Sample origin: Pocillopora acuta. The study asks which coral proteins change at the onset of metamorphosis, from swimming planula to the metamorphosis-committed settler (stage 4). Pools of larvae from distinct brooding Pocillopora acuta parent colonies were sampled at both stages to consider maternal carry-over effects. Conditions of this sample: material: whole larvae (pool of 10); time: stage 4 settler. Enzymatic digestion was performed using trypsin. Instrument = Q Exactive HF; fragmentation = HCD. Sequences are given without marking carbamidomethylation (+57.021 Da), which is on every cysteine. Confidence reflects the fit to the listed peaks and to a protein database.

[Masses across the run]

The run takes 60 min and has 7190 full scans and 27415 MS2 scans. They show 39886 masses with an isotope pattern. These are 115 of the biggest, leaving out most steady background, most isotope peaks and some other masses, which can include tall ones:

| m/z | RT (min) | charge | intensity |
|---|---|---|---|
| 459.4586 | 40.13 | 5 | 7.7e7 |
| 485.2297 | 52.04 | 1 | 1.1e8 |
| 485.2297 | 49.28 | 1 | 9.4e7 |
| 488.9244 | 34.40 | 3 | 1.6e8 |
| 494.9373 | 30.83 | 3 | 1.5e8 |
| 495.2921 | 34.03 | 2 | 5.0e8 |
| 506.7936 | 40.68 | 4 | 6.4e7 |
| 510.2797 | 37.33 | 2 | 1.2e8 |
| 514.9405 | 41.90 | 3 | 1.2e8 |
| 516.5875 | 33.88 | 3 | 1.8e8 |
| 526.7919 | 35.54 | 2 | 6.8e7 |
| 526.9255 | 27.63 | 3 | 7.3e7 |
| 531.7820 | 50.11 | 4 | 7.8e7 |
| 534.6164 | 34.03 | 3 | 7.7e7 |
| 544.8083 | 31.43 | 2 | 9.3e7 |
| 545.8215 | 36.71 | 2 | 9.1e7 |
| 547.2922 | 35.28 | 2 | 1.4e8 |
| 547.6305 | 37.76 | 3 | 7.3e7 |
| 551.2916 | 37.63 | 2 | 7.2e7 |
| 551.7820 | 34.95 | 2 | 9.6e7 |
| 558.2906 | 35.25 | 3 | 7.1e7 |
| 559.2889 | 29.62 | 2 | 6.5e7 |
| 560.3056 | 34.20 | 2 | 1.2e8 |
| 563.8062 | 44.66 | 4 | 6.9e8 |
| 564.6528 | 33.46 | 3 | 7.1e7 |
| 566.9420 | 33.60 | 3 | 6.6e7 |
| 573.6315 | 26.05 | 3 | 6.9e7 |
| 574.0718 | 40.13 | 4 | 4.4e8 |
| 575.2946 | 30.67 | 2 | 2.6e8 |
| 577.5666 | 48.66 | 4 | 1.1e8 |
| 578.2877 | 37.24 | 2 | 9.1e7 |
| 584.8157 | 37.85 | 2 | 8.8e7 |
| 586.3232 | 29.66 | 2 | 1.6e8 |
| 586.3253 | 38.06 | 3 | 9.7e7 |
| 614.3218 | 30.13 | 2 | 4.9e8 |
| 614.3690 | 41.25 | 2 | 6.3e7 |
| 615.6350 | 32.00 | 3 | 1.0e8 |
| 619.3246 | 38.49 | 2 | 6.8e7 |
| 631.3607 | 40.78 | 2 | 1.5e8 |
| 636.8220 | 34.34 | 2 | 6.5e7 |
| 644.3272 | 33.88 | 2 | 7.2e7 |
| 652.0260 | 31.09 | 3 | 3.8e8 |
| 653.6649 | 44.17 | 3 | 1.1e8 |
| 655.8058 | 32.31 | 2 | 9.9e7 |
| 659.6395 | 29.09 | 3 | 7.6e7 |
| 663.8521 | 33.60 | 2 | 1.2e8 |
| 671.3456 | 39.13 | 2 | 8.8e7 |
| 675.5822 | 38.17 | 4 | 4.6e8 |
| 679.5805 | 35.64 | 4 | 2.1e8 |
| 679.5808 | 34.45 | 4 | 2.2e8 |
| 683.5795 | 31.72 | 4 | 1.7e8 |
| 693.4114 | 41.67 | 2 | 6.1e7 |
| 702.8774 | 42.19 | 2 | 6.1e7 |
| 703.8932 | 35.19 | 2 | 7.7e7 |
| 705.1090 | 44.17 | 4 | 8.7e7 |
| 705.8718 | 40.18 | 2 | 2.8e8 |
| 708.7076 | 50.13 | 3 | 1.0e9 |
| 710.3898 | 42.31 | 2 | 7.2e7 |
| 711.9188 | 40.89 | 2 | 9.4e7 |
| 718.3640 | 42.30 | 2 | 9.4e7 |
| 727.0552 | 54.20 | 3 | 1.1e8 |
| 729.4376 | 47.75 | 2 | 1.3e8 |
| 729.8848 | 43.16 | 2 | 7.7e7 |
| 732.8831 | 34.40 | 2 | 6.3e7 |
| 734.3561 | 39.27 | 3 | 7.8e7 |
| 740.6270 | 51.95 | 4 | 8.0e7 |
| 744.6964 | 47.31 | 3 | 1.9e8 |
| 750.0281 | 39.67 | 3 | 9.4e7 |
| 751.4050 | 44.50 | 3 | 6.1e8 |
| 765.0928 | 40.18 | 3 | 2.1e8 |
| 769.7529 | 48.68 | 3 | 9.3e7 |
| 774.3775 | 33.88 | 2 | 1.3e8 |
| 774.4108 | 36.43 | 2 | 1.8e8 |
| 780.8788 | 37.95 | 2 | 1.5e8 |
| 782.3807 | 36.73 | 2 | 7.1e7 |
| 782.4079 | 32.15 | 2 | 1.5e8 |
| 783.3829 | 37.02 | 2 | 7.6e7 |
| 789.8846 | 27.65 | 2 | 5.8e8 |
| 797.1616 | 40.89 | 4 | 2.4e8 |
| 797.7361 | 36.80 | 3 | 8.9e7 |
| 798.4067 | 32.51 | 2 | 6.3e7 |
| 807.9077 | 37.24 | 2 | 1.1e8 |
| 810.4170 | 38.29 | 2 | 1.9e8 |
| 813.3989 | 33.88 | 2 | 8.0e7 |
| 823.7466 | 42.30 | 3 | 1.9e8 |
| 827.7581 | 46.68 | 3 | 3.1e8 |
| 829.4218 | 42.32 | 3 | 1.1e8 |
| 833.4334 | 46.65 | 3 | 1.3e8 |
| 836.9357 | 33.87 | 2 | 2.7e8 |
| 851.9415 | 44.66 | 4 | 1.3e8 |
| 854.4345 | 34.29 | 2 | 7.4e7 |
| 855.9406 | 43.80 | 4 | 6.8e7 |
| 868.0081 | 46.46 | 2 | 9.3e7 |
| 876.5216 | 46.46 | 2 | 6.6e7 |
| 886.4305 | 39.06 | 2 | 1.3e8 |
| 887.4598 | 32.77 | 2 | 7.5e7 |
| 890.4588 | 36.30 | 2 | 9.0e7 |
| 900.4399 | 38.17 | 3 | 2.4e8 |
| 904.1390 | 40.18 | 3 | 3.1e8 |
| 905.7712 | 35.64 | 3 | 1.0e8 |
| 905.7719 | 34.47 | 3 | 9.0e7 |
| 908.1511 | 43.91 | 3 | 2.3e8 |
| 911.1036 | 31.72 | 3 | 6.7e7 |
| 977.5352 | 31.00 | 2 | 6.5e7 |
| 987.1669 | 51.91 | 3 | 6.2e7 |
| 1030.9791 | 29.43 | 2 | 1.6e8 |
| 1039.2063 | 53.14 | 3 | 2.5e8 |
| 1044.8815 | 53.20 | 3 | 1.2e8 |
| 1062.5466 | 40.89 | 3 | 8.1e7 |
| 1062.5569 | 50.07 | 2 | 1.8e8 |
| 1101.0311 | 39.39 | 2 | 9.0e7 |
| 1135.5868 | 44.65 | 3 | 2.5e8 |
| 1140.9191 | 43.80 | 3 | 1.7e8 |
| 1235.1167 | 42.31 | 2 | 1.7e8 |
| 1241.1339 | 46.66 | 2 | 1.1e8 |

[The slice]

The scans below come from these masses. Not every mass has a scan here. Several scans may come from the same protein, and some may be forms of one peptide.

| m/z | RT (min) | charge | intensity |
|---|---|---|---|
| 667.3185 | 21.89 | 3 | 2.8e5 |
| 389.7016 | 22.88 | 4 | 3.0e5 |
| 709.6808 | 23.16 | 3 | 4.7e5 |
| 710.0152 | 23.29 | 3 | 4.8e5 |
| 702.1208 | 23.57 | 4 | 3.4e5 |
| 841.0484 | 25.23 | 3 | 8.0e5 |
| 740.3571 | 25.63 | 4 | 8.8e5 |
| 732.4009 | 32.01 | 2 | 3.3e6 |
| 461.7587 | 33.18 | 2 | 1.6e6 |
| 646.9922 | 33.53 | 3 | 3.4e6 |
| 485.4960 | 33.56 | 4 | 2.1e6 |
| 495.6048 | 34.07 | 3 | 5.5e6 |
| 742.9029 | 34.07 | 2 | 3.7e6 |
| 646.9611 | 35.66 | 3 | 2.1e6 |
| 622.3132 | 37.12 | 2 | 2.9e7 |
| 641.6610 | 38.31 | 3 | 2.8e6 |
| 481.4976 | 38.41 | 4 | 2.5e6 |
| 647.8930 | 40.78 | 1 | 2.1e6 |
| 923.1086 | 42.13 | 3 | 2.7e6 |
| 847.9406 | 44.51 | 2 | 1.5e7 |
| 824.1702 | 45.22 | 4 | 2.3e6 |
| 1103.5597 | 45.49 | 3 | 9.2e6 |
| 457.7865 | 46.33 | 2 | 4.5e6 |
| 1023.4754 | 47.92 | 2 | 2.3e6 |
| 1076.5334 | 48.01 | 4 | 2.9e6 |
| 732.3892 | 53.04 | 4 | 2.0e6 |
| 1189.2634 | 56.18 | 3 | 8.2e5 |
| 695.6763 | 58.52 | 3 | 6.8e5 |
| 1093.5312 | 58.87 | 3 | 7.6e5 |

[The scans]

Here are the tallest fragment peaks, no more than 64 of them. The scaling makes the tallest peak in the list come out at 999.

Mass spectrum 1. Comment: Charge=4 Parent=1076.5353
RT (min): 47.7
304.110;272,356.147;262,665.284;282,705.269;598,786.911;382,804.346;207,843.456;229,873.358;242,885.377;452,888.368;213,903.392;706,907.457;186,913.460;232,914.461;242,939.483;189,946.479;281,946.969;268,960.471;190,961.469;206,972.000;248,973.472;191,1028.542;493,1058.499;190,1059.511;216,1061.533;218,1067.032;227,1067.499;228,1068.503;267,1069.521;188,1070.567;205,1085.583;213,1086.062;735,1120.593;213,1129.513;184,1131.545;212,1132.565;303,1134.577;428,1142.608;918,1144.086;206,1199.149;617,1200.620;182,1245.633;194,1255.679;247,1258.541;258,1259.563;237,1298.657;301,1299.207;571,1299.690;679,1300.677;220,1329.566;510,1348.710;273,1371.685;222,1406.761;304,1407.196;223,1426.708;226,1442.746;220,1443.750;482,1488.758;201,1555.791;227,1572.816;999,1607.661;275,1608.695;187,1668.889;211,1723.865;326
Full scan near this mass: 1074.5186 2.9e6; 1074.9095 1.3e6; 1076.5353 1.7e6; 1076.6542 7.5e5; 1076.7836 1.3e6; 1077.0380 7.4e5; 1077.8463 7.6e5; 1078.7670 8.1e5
Top hit: VYGSFM[+15.9949]TTPEEAYDVSLLIDLEQLPSDEKEKEELIQK
Estimated confidence: good, 90%
Interpreted peaks: y13 (1572.816), y13 2+ (786.911), y14 2+ (843.456), y16 2+ (972.000), y17 2+ (1028.542), y18 2+ (1086.062), y19 2+ (1142.608), y20 2+ (1199.149), y21 2+ (1255.679), y22 2+ (1299.207), y23 2+ (1348.710), b8 (903.392), b11 (1258.541), b12 (1329.566), b14 (1607.661), y11-NH3 (1371.685), y13-NH3 (1555.791), y14-NH3 (1668.889), b8-H2O (885.377), PEE internal (356.147), PEEAYD internal (705.269)

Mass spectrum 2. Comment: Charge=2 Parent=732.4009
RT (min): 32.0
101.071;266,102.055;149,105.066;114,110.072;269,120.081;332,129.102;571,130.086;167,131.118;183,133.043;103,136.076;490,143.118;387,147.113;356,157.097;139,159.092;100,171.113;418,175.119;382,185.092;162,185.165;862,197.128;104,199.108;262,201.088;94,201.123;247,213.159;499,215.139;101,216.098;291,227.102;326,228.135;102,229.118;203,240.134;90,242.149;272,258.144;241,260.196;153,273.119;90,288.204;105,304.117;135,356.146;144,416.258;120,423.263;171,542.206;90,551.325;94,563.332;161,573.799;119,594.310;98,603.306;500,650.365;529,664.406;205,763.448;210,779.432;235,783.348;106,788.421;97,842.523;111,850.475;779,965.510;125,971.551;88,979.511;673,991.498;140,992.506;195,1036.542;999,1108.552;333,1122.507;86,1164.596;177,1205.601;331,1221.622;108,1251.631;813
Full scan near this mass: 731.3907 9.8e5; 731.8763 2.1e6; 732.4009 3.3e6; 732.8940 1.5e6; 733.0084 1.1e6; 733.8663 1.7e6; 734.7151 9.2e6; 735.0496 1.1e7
Top hit: IVSQGESLSFGAIR
Estimated confidence: good, 90%
Interpreted peaks: y1 (175.119), y2 (288.204), y4 (416.258), y5 (563.332), y6 (650.365), y7 (763.448), y8 (850.475), y9 (979.511), y10 (1036.542), y11 (1164.596), y12 (1251.631), b2 (213.159), y11-H2O 2+ (573.799), a2 (185.165), SL internal (201.123), SQ internal (216.098), GAI internal (242.149), SQG internal (273.119), imm Q (101.071), imm E (102.055), imm F (120.081)
Probable second peptide in the scan: GLSPEEADLQYLK (2+), giving y1 (147.113), b2 (171.113), b3 (258.144), y2 (260.196), y3 (423.263), y5 (664.406), y6 (779.432), y9 (1108.552), y10 (1205.601)

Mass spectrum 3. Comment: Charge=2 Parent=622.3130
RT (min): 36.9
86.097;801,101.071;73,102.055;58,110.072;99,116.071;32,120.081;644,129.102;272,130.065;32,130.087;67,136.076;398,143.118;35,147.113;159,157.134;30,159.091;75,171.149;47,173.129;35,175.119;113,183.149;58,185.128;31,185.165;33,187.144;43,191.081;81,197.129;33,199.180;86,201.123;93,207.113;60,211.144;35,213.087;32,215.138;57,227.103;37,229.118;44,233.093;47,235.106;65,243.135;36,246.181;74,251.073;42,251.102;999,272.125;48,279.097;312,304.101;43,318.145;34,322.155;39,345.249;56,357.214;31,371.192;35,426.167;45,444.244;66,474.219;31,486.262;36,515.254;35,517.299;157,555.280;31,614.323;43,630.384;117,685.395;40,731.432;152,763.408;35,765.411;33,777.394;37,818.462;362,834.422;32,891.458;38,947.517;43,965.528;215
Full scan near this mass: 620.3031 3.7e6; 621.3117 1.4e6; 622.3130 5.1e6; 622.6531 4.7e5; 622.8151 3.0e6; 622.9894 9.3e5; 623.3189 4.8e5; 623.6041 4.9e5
Top hit: DYFSTIGDVVK
Estimated confidence: firm, 99%
Interpreted peaks: y1 (147.113), y2 (246.181), y3 (345.249), y5 (517.299), y6 (630.384), y7 (731.432), y8 (818.462), y9 (965.528), b2 (279.097), b3 (426.167), y1-H2O (129.102), y1-NH3 (130.087), y7-H2O 2+ (357.214), y9-H2O (947.517), a2 (251.102), TI-CO internal (187.144), TI-H2O internal (197.129), FS-CO internal (207.113), TI internal (215.138), FS internal (235.106), GDV internal (272.125), GDVV internal (371.192), imm L/I (86.097), imm F (120.081), imm Y (136.076)

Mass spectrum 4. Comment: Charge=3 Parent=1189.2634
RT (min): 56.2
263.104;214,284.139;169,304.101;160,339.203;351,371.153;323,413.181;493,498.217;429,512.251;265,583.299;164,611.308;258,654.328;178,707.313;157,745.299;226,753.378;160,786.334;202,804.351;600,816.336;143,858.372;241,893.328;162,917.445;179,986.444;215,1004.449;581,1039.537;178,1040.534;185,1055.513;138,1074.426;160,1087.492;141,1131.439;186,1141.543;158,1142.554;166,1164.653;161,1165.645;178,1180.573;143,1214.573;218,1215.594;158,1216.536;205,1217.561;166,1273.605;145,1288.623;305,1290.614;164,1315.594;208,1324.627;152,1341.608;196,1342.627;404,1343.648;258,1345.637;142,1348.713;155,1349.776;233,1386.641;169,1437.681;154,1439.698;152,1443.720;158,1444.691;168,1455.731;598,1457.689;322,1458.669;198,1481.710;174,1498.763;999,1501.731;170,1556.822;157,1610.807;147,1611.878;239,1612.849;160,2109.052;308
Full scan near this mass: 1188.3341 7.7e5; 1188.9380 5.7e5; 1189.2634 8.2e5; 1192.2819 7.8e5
Top hit: KVEETSDSQPLQIPLDGDIPIFTEEFLNFNK via the M+2 peak
Estimated confidence: tentative, 60%
Other possibilities: another sequence or form (tentative, 40%)
Interpreted peaks: y9 (1141.543), y10 (1288.623), y12 (1498.763), y18 (2109.052), b9 (1004.449), b11 (1214.573), b12 (1342.627), b13 (1455.731), y8-NH3 2+ (512.251), y12-NH3 (1481.710), b3-H2O (339.203), b8-H2O (858.372), b9-H2O (986.444), b12-H2O (1324.627), PLDGD internal (498.217), y9 isotope (1142.554)

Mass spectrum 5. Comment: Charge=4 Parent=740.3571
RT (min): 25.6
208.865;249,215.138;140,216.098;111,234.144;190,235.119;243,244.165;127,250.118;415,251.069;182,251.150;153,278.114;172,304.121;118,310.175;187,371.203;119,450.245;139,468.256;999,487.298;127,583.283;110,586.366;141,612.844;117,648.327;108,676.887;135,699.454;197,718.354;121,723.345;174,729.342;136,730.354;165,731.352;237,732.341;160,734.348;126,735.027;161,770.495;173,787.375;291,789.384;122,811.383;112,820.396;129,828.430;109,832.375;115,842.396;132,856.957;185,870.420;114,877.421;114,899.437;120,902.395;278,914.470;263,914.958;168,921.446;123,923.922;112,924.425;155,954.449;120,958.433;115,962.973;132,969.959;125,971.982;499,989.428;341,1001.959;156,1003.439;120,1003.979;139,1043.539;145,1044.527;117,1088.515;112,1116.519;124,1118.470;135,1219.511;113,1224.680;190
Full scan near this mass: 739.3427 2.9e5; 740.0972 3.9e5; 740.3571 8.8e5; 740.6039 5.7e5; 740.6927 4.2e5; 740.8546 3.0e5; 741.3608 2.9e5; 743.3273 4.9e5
Top hit: unassigned

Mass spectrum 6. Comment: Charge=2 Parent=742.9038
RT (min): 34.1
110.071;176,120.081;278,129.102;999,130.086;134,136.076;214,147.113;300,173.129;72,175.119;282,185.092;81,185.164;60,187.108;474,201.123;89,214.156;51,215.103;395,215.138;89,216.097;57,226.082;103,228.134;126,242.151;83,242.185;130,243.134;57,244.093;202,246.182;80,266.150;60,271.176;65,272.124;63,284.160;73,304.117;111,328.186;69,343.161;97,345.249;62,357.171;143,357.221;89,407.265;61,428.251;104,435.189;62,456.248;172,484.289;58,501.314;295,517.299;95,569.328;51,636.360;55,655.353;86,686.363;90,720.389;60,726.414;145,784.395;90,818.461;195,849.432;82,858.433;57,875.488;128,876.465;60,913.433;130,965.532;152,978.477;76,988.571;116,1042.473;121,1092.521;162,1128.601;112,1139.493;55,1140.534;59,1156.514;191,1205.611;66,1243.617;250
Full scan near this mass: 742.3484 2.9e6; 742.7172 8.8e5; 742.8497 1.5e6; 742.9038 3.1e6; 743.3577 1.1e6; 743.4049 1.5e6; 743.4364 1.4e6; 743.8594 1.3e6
Against scan 3, the neutral mass is about 241.18 Da heavier. Recurring here: that scan's y1, y2, y3, y5, y8 and y9.
Top hit: LKDYFSTIGDVVK
Estimated confidence: firm, 99%
Interpreted peaks: y1 (147.113), y2 (246.182), y3 (345.249), y5 (517.299), y8 (818.461), y9 (965.532), y10 (1128.601), y11 (1243.617), y12 2+ (686.363), b2 (242.185), b10 (1140.534), y1-H2O (129.102), y1-NH3 (130.086), GDV internal (272.124), imm F (120.081), imm Y (136.076)
Probable second peptide in the scan: DVINEEETM[+15.9949]FLK (2+), giving b2 (215.103), b3 (328.186), y3 (407.265), y5 (655.353), y6 (784.395), y7 (913.433), y8 (1042.473), y9 (1156.514)

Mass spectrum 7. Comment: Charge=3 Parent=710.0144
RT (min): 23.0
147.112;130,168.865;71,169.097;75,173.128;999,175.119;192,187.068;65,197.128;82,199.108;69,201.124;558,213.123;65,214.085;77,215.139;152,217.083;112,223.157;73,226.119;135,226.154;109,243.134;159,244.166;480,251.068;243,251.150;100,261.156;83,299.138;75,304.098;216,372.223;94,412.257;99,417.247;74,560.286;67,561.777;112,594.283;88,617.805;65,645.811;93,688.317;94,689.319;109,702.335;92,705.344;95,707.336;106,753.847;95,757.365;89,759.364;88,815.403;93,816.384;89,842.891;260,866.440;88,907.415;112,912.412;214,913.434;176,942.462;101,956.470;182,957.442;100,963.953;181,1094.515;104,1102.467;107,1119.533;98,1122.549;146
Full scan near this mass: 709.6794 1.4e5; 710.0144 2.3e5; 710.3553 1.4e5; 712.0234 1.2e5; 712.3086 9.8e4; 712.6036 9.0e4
Top hit: TVLEGNTATFHCAAAGNPAPK via the M+1 peak
Estimated confidence: good, 90%
Interpreted peaks: y1 (147.112), y2 (244.166), y4 (412.257), y10 (956.470), y15 2+ (757.365), y17 2+ (842.891), y18 2+ (907.415), y19 2+ (963.953), b2 (201.124), y2-H2O (226.154), a2 (173.128)

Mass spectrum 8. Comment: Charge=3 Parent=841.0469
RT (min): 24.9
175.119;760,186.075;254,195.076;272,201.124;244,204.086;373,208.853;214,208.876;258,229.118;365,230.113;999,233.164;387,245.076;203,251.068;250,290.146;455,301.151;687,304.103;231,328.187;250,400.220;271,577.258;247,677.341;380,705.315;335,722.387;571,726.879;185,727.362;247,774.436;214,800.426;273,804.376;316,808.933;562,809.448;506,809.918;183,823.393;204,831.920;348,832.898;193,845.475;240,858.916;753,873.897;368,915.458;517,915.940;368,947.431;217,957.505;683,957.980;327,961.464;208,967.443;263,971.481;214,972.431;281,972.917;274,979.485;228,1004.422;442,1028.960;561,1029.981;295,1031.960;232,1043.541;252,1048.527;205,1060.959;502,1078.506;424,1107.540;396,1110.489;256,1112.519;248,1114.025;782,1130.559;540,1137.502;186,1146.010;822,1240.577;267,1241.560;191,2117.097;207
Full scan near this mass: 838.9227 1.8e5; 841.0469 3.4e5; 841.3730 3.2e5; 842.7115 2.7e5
Top hit: TQAVINYREDESM[+15.9949]YVQATDDR via the M+1 peak
Estimated confidence: firm, 99%
Interpreted peaks: y1 (175.119), y2 (290.146), y5 (577.258), y6 (705.315), y7 (804.376), y8 (967.443), y16 2+ (1004.422), y17 2+ (1060.959), y18 2+ (1110.489), y19 2+ (1146.010), b2 (230.113), b3 (301.151), b4 (400.220), b16 2+ (972.431), y17-CH4SO 2+ (1028.960), y19-NH3 2+ (1137.502)

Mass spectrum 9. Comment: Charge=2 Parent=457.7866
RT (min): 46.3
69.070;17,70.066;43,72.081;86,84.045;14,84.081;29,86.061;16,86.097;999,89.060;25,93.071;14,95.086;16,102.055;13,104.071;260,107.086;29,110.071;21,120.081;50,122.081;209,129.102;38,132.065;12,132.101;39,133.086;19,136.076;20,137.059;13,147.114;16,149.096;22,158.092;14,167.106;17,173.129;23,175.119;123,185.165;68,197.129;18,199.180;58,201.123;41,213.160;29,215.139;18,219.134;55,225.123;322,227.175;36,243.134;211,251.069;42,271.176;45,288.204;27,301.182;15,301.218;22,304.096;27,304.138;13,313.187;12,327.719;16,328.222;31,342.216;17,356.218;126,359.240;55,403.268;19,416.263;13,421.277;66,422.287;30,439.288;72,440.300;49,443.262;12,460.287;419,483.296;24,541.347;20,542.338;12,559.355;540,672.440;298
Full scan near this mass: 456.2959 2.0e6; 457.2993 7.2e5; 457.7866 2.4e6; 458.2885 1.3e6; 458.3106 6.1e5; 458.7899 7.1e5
Top hit: [+42.0106]-SILVTALR
Estimated confidence: firm, 99%
Interpreted peaks: y1 (175.119), y2 (288.204), y3 (359.240), y4 (460.287), y5 (559.355), y6 (672.440), b2 (243.134), b3 (356.218), y1-NH3 (158.092), y2-NH3 (271.176), y3-NH3 (342.216), y4-NH3 (443.262), y5-H2O (541.347), y6-H2O 2+ (327.719), b2-H2O (225.123), a1 (102.055), a2 (215.139), a3 (328.222), VT-CO internal (173.129), LV-CO internal (185.165), IL-CO internal (199.180), VT internal (201.123), LV internal (213.160), IL internal (227.175), imm V (72.081), imm L/I (86.097)

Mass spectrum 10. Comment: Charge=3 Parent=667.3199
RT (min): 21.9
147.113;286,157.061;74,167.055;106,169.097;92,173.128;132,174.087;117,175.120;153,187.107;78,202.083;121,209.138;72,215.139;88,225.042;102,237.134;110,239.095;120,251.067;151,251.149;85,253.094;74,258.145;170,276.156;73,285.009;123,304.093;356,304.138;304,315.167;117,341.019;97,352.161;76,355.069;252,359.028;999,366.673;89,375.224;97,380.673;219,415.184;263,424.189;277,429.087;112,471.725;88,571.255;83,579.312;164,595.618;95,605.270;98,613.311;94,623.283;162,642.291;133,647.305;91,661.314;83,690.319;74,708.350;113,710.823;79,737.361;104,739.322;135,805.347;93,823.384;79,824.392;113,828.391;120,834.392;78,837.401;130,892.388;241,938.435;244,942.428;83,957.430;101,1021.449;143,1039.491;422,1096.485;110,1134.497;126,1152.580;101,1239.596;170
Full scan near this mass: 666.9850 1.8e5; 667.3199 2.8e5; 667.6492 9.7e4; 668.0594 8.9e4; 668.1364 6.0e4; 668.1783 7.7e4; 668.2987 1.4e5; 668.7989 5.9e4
Top hit: VDHEAAHSLTTEEGFVEK via the M+1 peak
Estimated confidence: firm, 99%
Interpreted peaks: y1 (147.113), y2 (276.156), y3 (375.224), y5 (579.312), y6 (708.350), y7 (837.401), y8 (938.435), y9 (1039.491), y10 (1152.580), y11 (1239.596), y15 2+ (824.392), y16 3+ (595.618), b3 (352.161), b6 (623.283), b7 2+ (380.673), b8 2+ (424.189), b13 2+ (710.823), b14 2+ (739.322), y2-H2O (258.145), b6-H2O (605.270), b8-H2O 2+ (415.184), b9-H2O (942.428), b9-H2O 2+ (471.725), a2 (187.107), precursor-NH3 3+ (661.314)

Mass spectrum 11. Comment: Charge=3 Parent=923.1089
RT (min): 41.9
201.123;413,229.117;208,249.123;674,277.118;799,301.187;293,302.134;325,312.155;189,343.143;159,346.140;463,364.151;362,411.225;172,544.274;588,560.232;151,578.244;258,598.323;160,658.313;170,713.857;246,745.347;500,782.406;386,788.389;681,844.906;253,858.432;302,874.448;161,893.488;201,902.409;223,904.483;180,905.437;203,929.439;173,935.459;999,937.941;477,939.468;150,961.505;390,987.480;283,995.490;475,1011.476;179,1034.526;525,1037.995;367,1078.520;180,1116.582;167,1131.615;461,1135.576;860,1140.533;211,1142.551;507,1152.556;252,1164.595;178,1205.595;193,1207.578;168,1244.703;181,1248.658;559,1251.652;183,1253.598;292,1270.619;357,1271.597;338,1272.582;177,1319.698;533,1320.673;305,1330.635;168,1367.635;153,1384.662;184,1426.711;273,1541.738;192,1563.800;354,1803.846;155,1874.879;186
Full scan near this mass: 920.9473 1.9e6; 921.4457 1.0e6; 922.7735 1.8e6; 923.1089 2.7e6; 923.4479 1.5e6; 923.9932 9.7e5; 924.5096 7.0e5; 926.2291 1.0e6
Top hit: FESVDITVADFDGVQFHISNPNGEK via the M+2 peak
Estimated confidence: firm, 99%
Interpreted peaks: y5 (544.274), y6 (658.313), y7 (745.347), y8 (858.432), y9 (995.490), y10 (1142.551), y11 (1270.619), y13 (1426.711), y13 2+ (713.857), y14 (1541.738), y15 2+ (844.906), y16 (1803.846), y16 2+ (902.409), y17 (1874.879), y17 2+ (937.941), y18 2+ (987.480), y19 2+ (1037.995), b2 (277.118), b3 (364.151), b5 (578.244), y11-NH3 (1253.598), b3-H2O (346.140), b5-H2O (560.232), a2 (249.123), TV internal (201.123), DI internal (229.117), SVD internal (302.134)

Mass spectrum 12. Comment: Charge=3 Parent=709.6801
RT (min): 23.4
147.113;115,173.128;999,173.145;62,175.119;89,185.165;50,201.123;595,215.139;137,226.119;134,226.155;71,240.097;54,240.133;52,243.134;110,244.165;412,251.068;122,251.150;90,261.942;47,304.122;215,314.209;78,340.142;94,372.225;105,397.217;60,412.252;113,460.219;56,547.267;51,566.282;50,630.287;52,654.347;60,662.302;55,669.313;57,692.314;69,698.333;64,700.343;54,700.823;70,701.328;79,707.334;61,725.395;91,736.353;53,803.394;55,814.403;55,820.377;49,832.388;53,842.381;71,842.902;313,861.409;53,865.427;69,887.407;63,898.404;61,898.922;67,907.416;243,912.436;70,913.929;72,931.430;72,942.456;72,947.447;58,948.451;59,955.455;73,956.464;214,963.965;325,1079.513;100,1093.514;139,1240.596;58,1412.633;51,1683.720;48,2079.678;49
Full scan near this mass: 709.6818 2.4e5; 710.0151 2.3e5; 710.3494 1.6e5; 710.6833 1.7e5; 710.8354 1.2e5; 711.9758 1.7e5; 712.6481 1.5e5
Top hit: TVLEGNTATFHCAAAGNPAPK
Estimated confidence: firm, 99%
Interpreted peaks: y1 (147.113), y2 (244.165), y4 (412.252), y7 (654.347), y8 (725.395), y10 (956.464), y11 (1093.514), y11 2+ (547.267), y12 (1240.596), y17 2+ (842.902), y18 2+ (907.416), y19 2+ (963.965), b2 (201.123), b3 (314.209), b19 2+ (942.456), y2-H2O (226.155), y6-NH3 (566.282), y18-NH3 2+ (898.922), y19-NH3 2+ (955.455), b7-NH3 (698.333), b18-NH3 2+ (898.404), a2 (173.128), LE-CO internal (215.139), LE internal (243.134)

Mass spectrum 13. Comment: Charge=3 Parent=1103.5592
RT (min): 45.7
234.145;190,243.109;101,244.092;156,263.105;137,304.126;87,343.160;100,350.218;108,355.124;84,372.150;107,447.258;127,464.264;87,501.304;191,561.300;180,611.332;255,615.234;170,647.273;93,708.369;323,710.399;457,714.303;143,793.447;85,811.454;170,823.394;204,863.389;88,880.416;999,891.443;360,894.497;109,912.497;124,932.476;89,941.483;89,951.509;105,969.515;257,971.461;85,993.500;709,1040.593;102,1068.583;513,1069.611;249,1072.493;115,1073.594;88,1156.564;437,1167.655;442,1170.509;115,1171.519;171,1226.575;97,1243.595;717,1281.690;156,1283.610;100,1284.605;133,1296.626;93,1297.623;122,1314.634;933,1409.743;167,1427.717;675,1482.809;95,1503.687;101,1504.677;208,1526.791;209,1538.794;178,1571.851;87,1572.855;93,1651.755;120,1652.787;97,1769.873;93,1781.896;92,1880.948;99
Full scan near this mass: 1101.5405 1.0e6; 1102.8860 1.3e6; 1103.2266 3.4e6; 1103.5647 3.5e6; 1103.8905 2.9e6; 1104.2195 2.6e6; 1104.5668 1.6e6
Top hit: no reliable match
A peptide near this m/z would explain some peaks: VLHNFVTTGVVNQENEVIASYIGDFNNVSK (3+), giving y2 (234.145), b3 (350.218), y4 (447.258), b4 (464.264), y5 (561.300), b5 (611.332), y6 (708.369), b6 (710.399), y7 (823.394), y8 (880.416), b8 (912.497), b9 (969.515), y9 (993.500), b10 (1068.583), y10 (1156.564), b11 (1167.655), y11 (1243.595), b12 (1281.690), y12 (1314.634), y13 (1427.717), y14 (1526.791), b14 (1538.794), y16 (1769.873), b17 (1880.948)

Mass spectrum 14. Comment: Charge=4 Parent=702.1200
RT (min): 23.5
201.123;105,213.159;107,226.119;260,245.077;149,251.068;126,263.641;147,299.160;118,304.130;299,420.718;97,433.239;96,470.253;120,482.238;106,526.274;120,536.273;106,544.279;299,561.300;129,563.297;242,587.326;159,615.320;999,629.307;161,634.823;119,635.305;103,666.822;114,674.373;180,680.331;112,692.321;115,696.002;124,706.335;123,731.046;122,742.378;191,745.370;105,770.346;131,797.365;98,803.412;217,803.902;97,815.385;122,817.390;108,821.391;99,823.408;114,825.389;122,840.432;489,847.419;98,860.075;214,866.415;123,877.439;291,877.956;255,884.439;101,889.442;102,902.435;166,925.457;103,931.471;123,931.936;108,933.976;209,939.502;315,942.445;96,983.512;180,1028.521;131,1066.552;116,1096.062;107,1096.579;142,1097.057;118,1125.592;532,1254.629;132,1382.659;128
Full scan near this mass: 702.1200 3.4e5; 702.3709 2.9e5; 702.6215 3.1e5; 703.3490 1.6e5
Top hit: RASQTAPQVIFSHKEPPQELQGTGAK
Estimated confidence: firm, 99%
Interpreted peaks: y5 (433.239), y6 (561.300), y7 (674.373), y8 (803.412), y9 (931.471), y10 (1028.521), y11 (1125.592), y11 2+ (563.297), y12 (1254.629), y15 2+ (803.902), y15 3+ (536.273), y16 2+ (877.439), y17 2+ (933.976), y18 2+ (983.512), y20 2+ (1096.062), y20 3+ (731.046), b5 (544.279), b6 (615.320), b8 (840.432), b8 2+ (420.718), b9 (939.502), b9 2+ (470.253), b19 2+ (1066.552), y2-NH3 (201.123), y17-NH3 2+ (925.457), b5-H2O (526.274), b5-H2O 2+ (263.641), b6-H2O 2+ (299.160), b8-NH3 (823.408), b12-H2O 2+ (634.823), VI internal (213.159), PQ internal (226.119)

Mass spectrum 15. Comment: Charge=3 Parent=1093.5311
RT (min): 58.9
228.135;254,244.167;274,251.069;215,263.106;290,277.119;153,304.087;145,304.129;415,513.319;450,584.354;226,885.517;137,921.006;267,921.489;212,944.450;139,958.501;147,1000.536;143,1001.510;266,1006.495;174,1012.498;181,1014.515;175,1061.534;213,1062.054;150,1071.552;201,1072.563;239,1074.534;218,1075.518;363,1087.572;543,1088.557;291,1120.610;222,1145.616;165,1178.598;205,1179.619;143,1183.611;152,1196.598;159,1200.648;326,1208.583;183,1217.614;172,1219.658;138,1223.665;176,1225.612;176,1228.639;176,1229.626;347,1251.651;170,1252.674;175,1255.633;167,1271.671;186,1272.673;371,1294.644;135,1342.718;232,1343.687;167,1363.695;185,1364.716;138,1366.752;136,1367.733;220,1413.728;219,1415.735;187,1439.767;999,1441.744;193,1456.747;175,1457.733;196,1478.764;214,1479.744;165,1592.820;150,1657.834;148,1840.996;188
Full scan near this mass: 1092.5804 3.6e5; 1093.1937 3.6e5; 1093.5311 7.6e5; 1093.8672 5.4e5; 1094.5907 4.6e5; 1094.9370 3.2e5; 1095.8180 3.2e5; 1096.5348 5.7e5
Top hit: GPSCEDHYGQAALSVILDYLSDTSIAPLQR via the M+2 peak
Estimated confidence: fair, 75%
Other possibilities: GPSCEDHYGQ[+0.9840]AALSVILDYLSDTSIAPLQR via the M+1 peak (speculative, 10%)
Interpreted peaks, taking the likeliest candidate: y4 (513.319), y5 (584.354), y8 (885.517), y9 (1000.536), y10 (1087.572), y11 (1200.648), y12 (1363.695), y13 (1478.764), y27 3+ (1012.498), y11-NH3 (1183.611), y25-H2O 2+ (1364.716)

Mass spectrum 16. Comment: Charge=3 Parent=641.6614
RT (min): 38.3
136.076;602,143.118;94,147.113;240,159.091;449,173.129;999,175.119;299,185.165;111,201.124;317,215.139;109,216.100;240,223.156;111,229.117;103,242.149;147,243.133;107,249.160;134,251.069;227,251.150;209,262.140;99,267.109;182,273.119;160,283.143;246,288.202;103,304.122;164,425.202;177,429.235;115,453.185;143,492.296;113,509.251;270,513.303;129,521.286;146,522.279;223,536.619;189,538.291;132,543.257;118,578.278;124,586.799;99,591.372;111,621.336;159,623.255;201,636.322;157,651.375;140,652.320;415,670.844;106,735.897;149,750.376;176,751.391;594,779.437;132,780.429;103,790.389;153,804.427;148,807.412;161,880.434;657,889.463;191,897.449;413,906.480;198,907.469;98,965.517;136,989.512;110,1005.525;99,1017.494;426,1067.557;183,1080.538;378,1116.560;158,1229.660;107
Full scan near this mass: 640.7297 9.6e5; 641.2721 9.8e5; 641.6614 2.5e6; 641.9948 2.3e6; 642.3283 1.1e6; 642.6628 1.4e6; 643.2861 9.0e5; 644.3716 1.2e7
Top hit: WEHLQLVHEVMQFAR
Estimated confidence: firm, 99%
Interpreted peaks: y1 (175.119), y4 (521.286), y5 (652.320), y6 (751.391), y7 (880.434), y8 (1017.494), y8 2+ (509.251), y9 (1116.560), y10 (1229.660), y12 2+ (735.897), y13 2+ (804.427), y13 3+ (536.619), b3 (453.185), b6 (807.412), b7 (906.480), b8 2+ (522.279), b9 2+ (586.799), b10 2+ (636.322), y11-NH3 2+ (670.844), b6-NH3 (790.389), b7-NH3 (889.463), b9-NH3 2+ (578.278), a3 (425.202), EV-CO internal (201.124), HL-CO internal (223.156), EV internal (229.117), LQ internal (242.149), HL internal (251.150), EH internal (267.109), HLQL internal (492.296), imm W (159.091)

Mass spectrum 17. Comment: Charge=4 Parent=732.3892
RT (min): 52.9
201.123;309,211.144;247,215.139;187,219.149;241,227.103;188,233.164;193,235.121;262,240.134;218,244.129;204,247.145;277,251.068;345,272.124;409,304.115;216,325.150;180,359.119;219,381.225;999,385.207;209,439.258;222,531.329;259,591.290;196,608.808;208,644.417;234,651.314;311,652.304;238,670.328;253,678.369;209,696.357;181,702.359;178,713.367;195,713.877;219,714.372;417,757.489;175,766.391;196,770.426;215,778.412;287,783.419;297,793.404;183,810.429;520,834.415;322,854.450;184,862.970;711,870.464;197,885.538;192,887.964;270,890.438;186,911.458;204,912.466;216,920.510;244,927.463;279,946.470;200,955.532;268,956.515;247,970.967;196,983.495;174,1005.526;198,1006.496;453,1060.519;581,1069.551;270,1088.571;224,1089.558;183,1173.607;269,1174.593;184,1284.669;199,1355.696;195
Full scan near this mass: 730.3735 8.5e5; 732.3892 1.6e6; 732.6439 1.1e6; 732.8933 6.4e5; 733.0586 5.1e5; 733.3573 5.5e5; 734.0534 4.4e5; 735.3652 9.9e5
Top hit: DGVLIPHEQVVAELAADTLDHVSSLGLK
Estimated confidence: good, 90%
Interpreted peaks: y9 (955.532), y12 (1284.669), y13 (1355.696), y13 2+ (678.369), y14 2+ (713.877), y15 2+ (770.426), y17 2+ (870.464), y23 3+ (810.429), b3 (272.124), b4 (385.207), b10 (1088.571), y21-NH3 2+ (1089.558), a3 (244.129)

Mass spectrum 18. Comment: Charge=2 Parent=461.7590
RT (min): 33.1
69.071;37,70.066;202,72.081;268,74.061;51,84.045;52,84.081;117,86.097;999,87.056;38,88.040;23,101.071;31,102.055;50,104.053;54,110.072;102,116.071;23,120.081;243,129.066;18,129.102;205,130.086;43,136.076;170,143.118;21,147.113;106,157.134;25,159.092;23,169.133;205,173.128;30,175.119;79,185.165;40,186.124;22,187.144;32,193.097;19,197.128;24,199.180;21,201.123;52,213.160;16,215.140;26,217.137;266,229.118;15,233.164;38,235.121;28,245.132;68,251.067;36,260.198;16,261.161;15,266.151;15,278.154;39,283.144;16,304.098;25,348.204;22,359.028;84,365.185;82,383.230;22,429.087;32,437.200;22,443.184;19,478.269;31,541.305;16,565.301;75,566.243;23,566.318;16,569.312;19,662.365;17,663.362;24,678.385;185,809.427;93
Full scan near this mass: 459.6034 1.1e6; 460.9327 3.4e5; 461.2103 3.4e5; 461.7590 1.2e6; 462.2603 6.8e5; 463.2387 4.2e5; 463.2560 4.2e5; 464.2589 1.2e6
Top hit: IMLSISMK
Estimated confidence: firm, 99%
Interpreted peaks: y1 (147.113), y2 (278.154), y3 (365.185), y4 (478.269), y5 (565.301), y6 (678.385), y7 (809.427), b2 (245.132), y1-H2O (129.102), y1-NH3 (130.086), a2 (217.137), LS-CO internal (173.128), LS internal (201.123), imm K-NH3 (84.081), imm L/I (86.097), imm M (104.053)

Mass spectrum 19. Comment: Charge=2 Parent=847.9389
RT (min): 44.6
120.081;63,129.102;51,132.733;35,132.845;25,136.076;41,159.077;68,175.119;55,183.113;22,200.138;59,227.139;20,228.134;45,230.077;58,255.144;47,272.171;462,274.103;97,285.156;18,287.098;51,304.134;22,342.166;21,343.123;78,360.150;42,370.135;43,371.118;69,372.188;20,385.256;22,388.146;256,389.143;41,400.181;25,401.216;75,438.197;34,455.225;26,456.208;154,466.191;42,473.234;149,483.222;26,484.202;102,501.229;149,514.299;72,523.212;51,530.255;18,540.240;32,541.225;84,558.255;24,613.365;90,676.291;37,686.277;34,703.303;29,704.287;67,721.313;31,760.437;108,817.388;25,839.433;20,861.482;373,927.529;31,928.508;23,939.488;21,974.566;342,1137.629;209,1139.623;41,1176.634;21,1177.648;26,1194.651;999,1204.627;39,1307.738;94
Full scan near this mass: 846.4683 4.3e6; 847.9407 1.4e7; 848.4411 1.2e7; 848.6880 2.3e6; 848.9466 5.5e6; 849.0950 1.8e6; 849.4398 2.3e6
Top hit: TGDNIGYITFVLEPR
Estimated confidence: firm, 99%
Interpreted peaks: y1 (175.119), y2 (272.171), y3 (401.216), y4 (514.299), y5 (613.365), y6 (760.437), y7 (861.482), y8 (974.566), y9 (1137.629), y10 (1194.651), y11 (1307.738), b2 (159.077), b3 (274.103), b4 (388.146), b5 (501.229), b6 (558.255), b7 (721.313), y2-NH3 (255.144), y10-H2O (1176.634), b4-H2O (370.135), b4-NH3 (371.118), b5-H2O (483.222), b5-NH3 (484.202), b6-H2O (540.240), b6-NH3 (541.225), b7-H2O (703.303), b7-NH3 (704.287), a4 (360.150), a5 (473.234), a6 (530.255), precursor-NH3 2+ (839.433), NI-CO internal (200.138), NI internal (228.134), DN internal (230.077), NIG internal (285.156), GDN internal (287.098), GDNI internal (400.181), imm F (120.081), imm Y (136.076)

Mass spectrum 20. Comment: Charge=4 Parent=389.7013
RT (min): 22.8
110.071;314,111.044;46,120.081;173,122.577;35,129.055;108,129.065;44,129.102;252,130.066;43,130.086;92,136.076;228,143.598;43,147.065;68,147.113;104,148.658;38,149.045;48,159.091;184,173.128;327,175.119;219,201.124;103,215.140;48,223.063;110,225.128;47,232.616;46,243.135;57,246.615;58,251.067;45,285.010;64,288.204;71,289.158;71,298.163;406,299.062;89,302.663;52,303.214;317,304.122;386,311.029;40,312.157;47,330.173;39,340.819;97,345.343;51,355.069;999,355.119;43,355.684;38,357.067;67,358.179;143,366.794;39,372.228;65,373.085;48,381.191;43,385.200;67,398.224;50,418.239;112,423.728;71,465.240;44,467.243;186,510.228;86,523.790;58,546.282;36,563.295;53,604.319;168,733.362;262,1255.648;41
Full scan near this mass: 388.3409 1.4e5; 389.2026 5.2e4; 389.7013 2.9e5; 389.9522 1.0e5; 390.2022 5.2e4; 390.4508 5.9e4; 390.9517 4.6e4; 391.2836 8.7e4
Top hit: HKDELSLEWDKR
Estimated confidence: firm, 99%
Interpreted peaks: y1 (175.119), y2 (303.214), y3 (418.239), y4 (604.319), y4 2+ (302.663), y5 (733.362), y6 2+ (423.728), y7 2+ (467.243), y8 2+ (523.790), b3 (381.191), b4 (510.228), b5 2+ (312.157), y2-NH3 2+ (143.598), y5-H2O 2+ (358.179), b4-H2O 2+ (246.615), precursor-H2O 4+ (385.200), imm H (110.071), imm W (159.091)

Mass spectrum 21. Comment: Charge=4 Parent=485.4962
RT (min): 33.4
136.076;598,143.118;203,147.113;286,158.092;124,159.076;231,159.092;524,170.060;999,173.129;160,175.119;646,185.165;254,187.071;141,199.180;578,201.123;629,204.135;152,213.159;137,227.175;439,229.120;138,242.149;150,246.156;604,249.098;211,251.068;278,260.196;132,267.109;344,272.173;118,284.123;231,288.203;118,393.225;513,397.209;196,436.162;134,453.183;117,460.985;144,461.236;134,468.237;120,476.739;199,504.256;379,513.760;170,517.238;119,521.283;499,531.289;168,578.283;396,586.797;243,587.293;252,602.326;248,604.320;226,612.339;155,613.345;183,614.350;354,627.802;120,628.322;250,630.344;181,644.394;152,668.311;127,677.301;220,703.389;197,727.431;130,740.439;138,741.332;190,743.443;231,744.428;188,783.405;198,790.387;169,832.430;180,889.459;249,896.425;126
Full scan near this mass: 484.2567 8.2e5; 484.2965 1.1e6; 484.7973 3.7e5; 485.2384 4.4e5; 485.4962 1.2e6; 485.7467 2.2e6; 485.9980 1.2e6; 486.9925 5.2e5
Against scan 16, this peptide measures about 15.99 Da heavier. The peaks in common include scan 16's b3, b9 2+, y1 and y4. Moved by the same mass: that scan's y5 to 668.311, y7 to 896.425.
Top hit: WEHLQLVHEVM[+15.9949]QFAR
Estimated confidence: firm, 99%
Interpreted peaks: y1 (175.119), y2 (246.156), y3 (393.225), y4 (521.283), y5 (668.311), y7 (896.425), b3 (453.183), b9 2+ (586.797), y1-NH3 (158.092), y4-NH3 (504.256), y5-CH4SO (604.320), y6-CH4SO (703.389), y7-CH4SO (832.430), b5-NH3 (677.301), b6-NH3 (790.387), b7-NH3 (889.459), b8-NH3 2+ (513.760), b9-NH3 2+ (578.283), imm W (159.092)

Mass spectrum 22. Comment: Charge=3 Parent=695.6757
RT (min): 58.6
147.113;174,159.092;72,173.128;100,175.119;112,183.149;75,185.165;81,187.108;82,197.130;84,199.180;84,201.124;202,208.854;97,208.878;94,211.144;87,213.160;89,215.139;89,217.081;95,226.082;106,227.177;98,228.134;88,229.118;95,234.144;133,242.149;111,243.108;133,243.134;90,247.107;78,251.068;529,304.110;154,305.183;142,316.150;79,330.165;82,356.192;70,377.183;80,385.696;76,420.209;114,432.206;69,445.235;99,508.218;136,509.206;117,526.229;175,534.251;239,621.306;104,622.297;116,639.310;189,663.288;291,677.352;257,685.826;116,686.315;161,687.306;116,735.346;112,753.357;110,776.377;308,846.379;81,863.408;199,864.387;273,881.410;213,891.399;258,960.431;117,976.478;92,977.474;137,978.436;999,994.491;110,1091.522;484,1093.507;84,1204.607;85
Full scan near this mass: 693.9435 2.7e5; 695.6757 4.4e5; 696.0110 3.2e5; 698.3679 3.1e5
Top hit: QYSFLNQLISDLENDASK
Estimated confidence: firm, 99%
Interpreted peaks: y1 (147.113), y2 (234.144), y3 (305.183), y4 (420.209), y5 (534.251), y6 (663.288), y7 (776.377), y8 (891.399), y9 (978.436), y10 (1091.522), y11 (1204.607), b4 (526.229), b5 (639.310), b6 (753.357), b7 (881.410), b8 (994.491), y9-H2O (960.431), b4-H2O (508.218), b4-NH3 (509.206), b5-H2O (621.306), b5-NH3 (622.297), b6-H2O (735.346), b7-H2O (863.408), b7-NH3 (864.387), b8-H2O (976.478), b8-NH3 (977.474), IS-CO internal (173.128), LI-CO internal (199.180), IS internal (201.124), LE-CO internal (215.139), LI internal (227.177), LN internal (228.134), DL internal (229.118), QL internal (242.149), NQ internal (243.108), LE internal (243.134), ISD internal (316.150), LNQ internal (356.192)

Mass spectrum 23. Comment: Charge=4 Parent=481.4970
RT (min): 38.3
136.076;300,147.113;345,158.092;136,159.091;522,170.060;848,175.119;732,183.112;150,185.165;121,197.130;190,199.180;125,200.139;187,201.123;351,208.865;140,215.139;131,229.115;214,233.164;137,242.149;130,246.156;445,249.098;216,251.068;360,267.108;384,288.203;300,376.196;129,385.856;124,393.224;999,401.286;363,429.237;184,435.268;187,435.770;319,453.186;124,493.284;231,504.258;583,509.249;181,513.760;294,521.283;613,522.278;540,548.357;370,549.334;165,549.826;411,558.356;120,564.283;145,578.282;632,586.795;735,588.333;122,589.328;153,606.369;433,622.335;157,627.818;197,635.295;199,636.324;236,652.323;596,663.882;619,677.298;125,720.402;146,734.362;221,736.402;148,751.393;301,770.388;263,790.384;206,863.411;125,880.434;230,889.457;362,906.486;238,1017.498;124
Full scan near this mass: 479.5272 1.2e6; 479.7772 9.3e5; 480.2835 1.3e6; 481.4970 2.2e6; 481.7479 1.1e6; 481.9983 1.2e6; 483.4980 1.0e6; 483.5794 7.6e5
Same neutral mass as scan 16, at another charge and at about the same time. Shared peaks include that scan's b10 2+, y1, y4, y5, y6, y7, y8 and y8 2+.
Top hit: WEHLQLVHEVMQFAR
Estimated confidence: firm, 99%
Interpreted peaks: y1 (175.119), y2 (246.156), y3 (393.224), y4 (521.283), y5 (652.323), y6 (751.393), y6 2+ (376.196), y7 (880.434), y8 (1017.498), y8 2+ (509.249), b3 (453.186), b7 (906.486), b8 2+ (522.278), b9 2+ (586.795), b10 2+ (636.324), y1-NH3 (158.092), y4-NH3 (504.258), y5-NH3 (635.295), y6-NH3 (734.362), y7-NH3 (863.411), b5-NH3 (677.298), b6-NH3 (790.384), b7-NH3 (889.457), b8-NH3 2+ (513.760), b9-NH3 2+ (578.282), b10-NH3 2+ (627.818), LQ internal (242.149), EH-H2O internal (249.098), EH internal (267.108), imm W (159.091)

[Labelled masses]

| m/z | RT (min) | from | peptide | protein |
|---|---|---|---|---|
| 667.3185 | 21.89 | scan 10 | VDHEAAHSLTTEEGFVEK via the M+1 peak | Spectrin beta chain (A0AAU9X0S5) |
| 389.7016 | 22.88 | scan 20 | HKDELSLEWDKR | Spectrin beta chain (A0AAU9X0S5) |
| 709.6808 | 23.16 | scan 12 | TVLEGNTATFHCAAAGNPAPK | Ig-like domain-containing protein (A0A3M6V3X9) |
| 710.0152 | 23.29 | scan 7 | TVLEGNTATFHCAAAGNPAPK via the M+1 peak | Ig-like domain-containing protein (A0A3M6V3X9) |
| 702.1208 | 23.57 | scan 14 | RASQTAPQVIFSHKEPPQELQGTGAK | Arp2/3 complex 34 kDa subunit (A0A3M6URT0) |
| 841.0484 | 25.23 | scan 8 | TQAVINYREDESM[+15.9949]YVQATDDR via the M+1 peak | Arp2/3 complex 34 kDa subunit (A0A3M6URT0) |
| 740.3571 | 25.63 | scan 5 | not assigned | - |
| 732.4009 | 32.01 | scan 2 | IVSQGESLSFGAIR | Ig-like domain-containing protein (A0A3M6V3X9) |
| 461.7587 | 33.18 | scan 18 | IMLSISMK | Arp2/3 complex 34 kDa subunit (A0A3M6URT0) |
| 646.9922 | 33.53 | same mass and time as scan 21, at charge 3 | WEHLQLVHEVM[+15.9949]QFAR | Spectrin beta chain (A0AAU9X0S5) |
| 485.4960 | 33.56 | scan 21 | WEHLQLVHEVM[+15.9949]QFAR | Spectrin beta chain (A0AAU9X0S5) |
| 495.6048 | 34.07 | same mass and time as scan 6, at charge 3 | LKDYFSTIGDVVK | RRM domain-containing protein (A0A3M6UCA4) |
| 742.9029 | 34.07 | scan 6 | LKDYFSTIGDVVK | RRM domain-containing protein (A0A3M6UCA4) |
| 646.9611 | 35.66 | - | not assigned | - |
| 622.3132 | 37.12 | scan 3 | DYFSTIGDVVK | RRM domain-containing protein (A0A3M6UCA4) |
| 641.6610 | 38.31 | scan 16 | WEHLQLVHEVMQFAR | Spectrin beta chain (A0AAU9X0S5) |
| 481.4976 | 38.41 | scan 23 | WEHLQLVHEVMQFAR | Spectrin beta chain (A0AAU9X0S5) |
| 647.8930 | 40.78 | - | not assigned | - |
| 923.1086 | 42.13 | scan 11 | FESVDITVADFDGVQFHISNPNGEK via the M+2 peak | Arp2/3 complex 34 kDa subunit (A0A3M6URT0) |
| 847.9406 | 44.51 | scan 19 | TGDNIGYITFVLEPR | Arp2/3 complex 34 kDa subunit (A0A3M6URT0) |
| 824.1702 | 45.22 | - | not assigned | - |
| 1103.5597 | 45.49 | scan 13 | not assigned | - |
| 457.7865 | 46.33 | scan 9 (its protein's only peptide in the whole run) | [+42.0106]-SILVTALR | Uncharacterized protein (A0A3M6TZC4) (rests on one peptide) |
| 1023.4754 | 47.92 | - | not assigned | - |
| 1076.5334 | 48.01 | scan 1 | VYGSFM[+15.9949]TTPEEAYDVSLLIDLEQLPSDEKEKEELIQK | Arp2/3 complex 34 kDa subunit (A0A3M6URT0) |
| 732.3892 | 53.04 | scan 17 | DGVLIPHEQVVAELAADTLDHVSSLGLK | Presequence protease, mitochondrial (A0AAU9VRW9) |
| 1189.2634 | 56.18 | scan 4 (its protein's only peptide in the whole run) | KVEETSDSQPLQIPLDGDIPIFTEEFLNFNK via the M+2 peak (uncertain) | HMG box domain-containing protein (A0AAU9W8X4), if the peptide is right (rests on one peptide) |
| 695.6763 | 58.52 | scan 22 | QYSFLNQLISDLENDASK | Presequence protease, mitochondrial (A0AAU9VRW9) |
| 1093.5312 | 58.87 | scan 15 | GPSCEDHYGQAALSVILDYLSDTSIAPLQR via the M+2 peak (uncertain) | Presequence protease, mitochondrial (A0AAU9VRW9) |

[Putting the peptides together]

- Scans 1, 8, 11, 14, 18 and 19: 6 peptides of Arp2/3 complex 34 kDa subunit (pdam_00004478, A0A3M6URT0, Pocillopora damicornis). These scans cover residues 24-48, 51-58, 75-111, 139-159 and 189-229 of its 460 residues.
- Scans 2, 7 and 12: 2 peptides of Ig-like domain-containing protein (pdam_00001444, A0A3M6V3X9, Pocillopora damicornis). These scans cover residues 597-617 and 1714-1727 of its 3250 residues.
- Scans 3 and 6: 2 peptides of RRM domain-containing protein (pdam_00004121, A0A3M6UCA4, Pocillopora damicornis). These scans cover residues 24-36 of its 171 residues.
- Scans 10, 16, 20, 21 and 23: 3 peptides of Spectrin beta chain (PMEA_00014507, A0AAU9X0S5, Pocillopora meandrina). These scans cover residues 2067-2093 and 2293-2310 of its 2393 residues.
- Scans 15, 17 and 22: 3 peptides of Presequence protease, mitochondrial (PMEA_00010149, A0AAU9VRW9, Pocillopora meandrina). These scans cover residues 282-311, 596-623 and 713-730 of its 1014 residues.